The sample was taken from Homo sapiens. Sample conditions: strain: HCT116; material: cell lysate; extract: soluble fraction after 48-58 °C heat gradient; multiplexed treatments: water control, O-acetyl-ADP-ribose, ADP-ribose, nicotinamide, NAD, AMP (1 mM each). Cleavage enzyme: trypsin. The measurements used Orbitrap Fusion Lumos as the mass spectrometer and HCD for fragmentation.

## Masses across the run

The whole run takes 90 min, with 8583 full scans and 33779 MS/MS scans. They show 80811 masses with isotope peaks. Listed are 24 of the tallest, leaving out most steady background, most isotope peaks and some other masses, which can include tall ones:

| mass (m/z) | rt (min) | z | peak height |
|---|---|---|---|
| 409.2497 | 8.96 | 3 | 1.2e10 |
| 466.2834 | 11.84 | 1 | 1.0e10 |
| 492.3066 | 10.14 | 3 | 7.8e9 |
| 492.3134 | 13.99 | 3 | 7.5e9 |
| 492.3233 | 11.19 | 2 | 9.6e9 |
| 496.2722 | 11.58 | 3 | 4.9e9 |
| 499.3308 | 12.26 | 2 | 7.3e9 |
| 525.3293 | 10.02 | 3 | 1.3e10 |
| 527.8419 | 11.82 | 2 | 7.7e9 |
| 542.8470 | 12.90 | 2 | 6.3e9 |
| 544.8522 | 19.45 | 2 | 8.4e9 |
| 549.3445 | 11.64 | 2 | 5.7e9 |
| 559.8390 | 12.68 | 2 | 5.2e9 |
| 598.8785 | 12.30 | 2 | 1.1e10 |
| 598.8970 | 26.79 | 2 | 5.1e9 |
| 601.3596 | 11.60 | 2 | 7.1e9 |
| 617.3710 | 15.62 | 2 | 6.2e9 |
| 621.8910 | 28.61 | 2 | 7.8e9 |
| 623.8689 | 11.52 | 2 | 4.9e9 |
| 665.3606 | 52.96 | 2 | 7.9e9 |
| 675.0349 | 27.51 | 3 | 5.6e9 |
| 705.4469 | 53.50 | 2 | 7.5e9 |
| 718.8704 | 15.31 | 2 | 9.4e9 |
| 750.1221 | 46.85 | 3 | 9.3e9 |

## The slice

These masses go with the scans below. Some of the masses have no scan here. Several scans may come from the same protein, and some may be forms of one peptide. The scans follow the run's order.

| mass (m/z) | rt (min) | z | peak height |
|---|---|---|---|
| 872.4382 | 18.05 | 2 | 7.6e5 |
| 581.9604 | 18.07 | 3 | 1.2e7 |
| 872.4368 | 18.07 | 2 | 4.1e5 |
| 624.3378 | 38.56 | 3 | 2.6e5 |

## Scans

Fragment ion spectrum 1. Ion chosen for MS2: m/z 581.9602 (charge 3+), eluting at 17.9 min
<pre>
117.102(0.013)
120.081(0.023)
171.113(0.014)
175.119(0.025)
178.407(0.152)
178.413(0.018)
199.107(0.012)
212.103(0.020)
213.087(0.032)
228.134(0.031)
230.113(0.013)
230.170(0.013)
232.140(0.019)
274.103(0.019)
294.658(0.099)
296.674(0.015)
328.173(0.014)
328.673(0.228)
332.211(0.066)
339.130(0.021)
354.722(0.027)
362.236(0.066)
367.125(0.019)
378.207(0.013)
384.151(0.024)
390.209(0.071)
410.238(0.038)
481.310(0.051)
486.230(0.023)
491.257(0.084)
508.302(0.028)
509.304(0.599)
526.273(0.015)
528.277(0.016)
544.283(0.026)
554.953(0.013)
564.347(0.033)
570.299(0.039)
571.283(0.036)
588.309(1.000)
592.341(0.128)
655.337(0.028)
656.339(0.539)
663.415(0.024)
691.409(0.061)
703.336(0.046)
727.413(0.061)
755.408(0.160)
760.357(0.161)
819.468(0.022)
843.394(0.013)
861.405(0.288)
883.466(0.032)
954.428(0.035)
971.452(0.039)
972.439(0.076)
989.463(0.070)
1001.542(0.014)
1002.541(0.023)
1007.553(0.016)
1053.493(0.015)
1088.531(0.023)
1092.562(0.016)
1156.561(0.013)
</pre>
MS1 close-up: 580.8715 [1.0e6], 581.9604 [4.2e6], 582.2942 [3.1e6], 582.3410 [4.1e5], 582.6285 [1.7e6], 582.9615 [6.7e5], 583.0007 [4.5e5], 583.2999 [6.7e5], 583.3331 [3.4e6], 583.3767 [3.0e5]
ID: [TMTpro]-GFM[Oxidation]VQTGDPTGTGR
Confidence: secure
Assigned peaks: 120.081 imm. F; 171.113 int PT-CO; 175.119 y(1); 199.107 int PT; 212.103 int QT-H2O; 213.087 int DP; 228.134 int VQ; 230.113 int QT; 232.140 y(2); 274.103 int TGD; 294.658 y(6)(2+); 362.236 b(1); 390.209 y(4); 481.310 a(2); 486.230 y(10)-H2O(2+); 491.257 y(5); 509.304 b(2); 570.299 y(6)-H2O; 571.283 y(6)-NH3; 588.309 y(6); 592.341 b(3)-CH4SO; 656.339 b(3); 691.409 b(4)-CH4SO; 703.336 y(7); 727.413 a(4); 755.408 b(4); 760.357 y(8); 819.468 b(5)-CH4SO; 843.394 y(9)-H2O; 861.405 y(9); 883.466 b(5); 971.452 y(10)-H2O; 972.439 y(10)-NH3; 989.463 y(10); 1088.531 y(11); 1092.562 b(8)-CH4SO; 1156.561 b(8)

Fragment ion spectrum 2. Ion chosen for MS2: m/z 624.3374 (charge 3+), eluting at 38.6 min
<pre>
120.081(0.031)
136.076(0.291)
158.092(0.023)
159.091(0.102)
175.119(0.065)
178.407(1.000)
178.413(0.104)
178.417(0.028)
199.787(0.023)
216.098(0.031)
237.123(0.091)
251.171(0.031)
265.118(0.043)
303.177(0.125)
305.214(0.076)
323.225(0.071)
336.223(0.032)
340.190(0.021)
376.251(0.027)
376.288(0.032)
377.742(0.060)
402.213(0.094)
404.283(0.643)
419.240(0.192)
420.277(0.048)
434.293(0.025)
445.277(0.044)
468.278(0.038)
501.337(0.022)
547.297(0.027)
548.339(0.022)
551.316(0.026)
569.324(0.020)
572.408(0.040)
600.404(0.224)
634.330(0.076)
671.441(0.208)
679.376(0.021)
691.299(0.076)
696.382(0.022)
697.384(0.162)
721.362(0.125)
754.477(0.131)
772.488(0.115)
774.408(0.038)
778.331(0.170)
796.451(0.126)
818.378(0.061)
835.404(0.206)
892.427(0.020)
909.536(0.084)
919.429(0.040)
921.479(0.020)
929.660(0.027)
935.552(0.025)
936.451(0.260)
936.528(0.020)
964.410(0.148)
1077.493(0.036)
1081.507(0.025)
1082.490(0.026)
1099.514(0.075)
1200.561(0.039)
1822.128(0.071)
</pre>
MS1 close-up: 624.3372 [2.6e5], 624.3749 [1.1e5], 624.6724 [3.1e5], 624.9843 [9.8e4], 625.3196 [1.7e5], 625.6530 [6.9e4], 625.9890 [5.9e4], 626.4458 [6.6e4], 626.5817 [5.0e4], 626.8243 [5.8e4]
ID: [TMTpro]-VPVATYTNSSQPFR
Confidence: secure
Assigned peaks: 120.081 imm. F; 136.076 imm. Y; 158.092 y(1)-NH3; 175.119 y(1); 216.098 int TN; 237.123 int TY-CO; 265.118 int TY; 305.214 tag ion; 376.288 a(1); 402.213 y(3)-NH3; 404.283 b(1); 419.240 y(3); 501.337 b(2); 547.297 y(4); 572.408 a(3); 600.404 b(3); 634.330 y(5); 671.441 b(4); 721.362 y(6); 754.477 b(5)-H2O; 772.488 b(5); 818.378 y(7)-NH3; 835.404 y(7); 919.429 y(8)-NH3; 935.552 b(6); 936.451 y(8); 1081.507 y(9)-H2O; 1082.490 y(9)-NH3; 1099.514 y(9); 1200.561 y(10)

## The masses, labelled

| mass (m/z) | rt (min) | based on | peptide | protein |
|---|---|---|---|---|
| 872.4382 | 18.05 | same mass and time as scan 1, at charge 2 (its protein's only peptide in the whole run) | [TMTpro]-GFM[Oxidation]VQTGDPTGTGR | PPIL3 (rests on one peptide) |
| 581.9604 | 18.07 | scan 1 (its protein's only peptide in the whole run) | [TMTpro]-GFM[Oxidation]VQTGDPTGTGR | PPIL3 (rests on one peptide) |
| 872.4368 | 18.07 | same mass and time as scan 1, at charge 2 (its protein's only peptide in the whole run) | [TMTpro]-GFM[Oxidation]VQTGDPTGTGR | PPIL3 (rests on one peptide) |
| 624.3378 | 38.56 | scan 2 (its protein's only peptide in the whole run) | [TMTpro]-VPVATYTNSSQPFR | POLD2 (rests on one peptide) |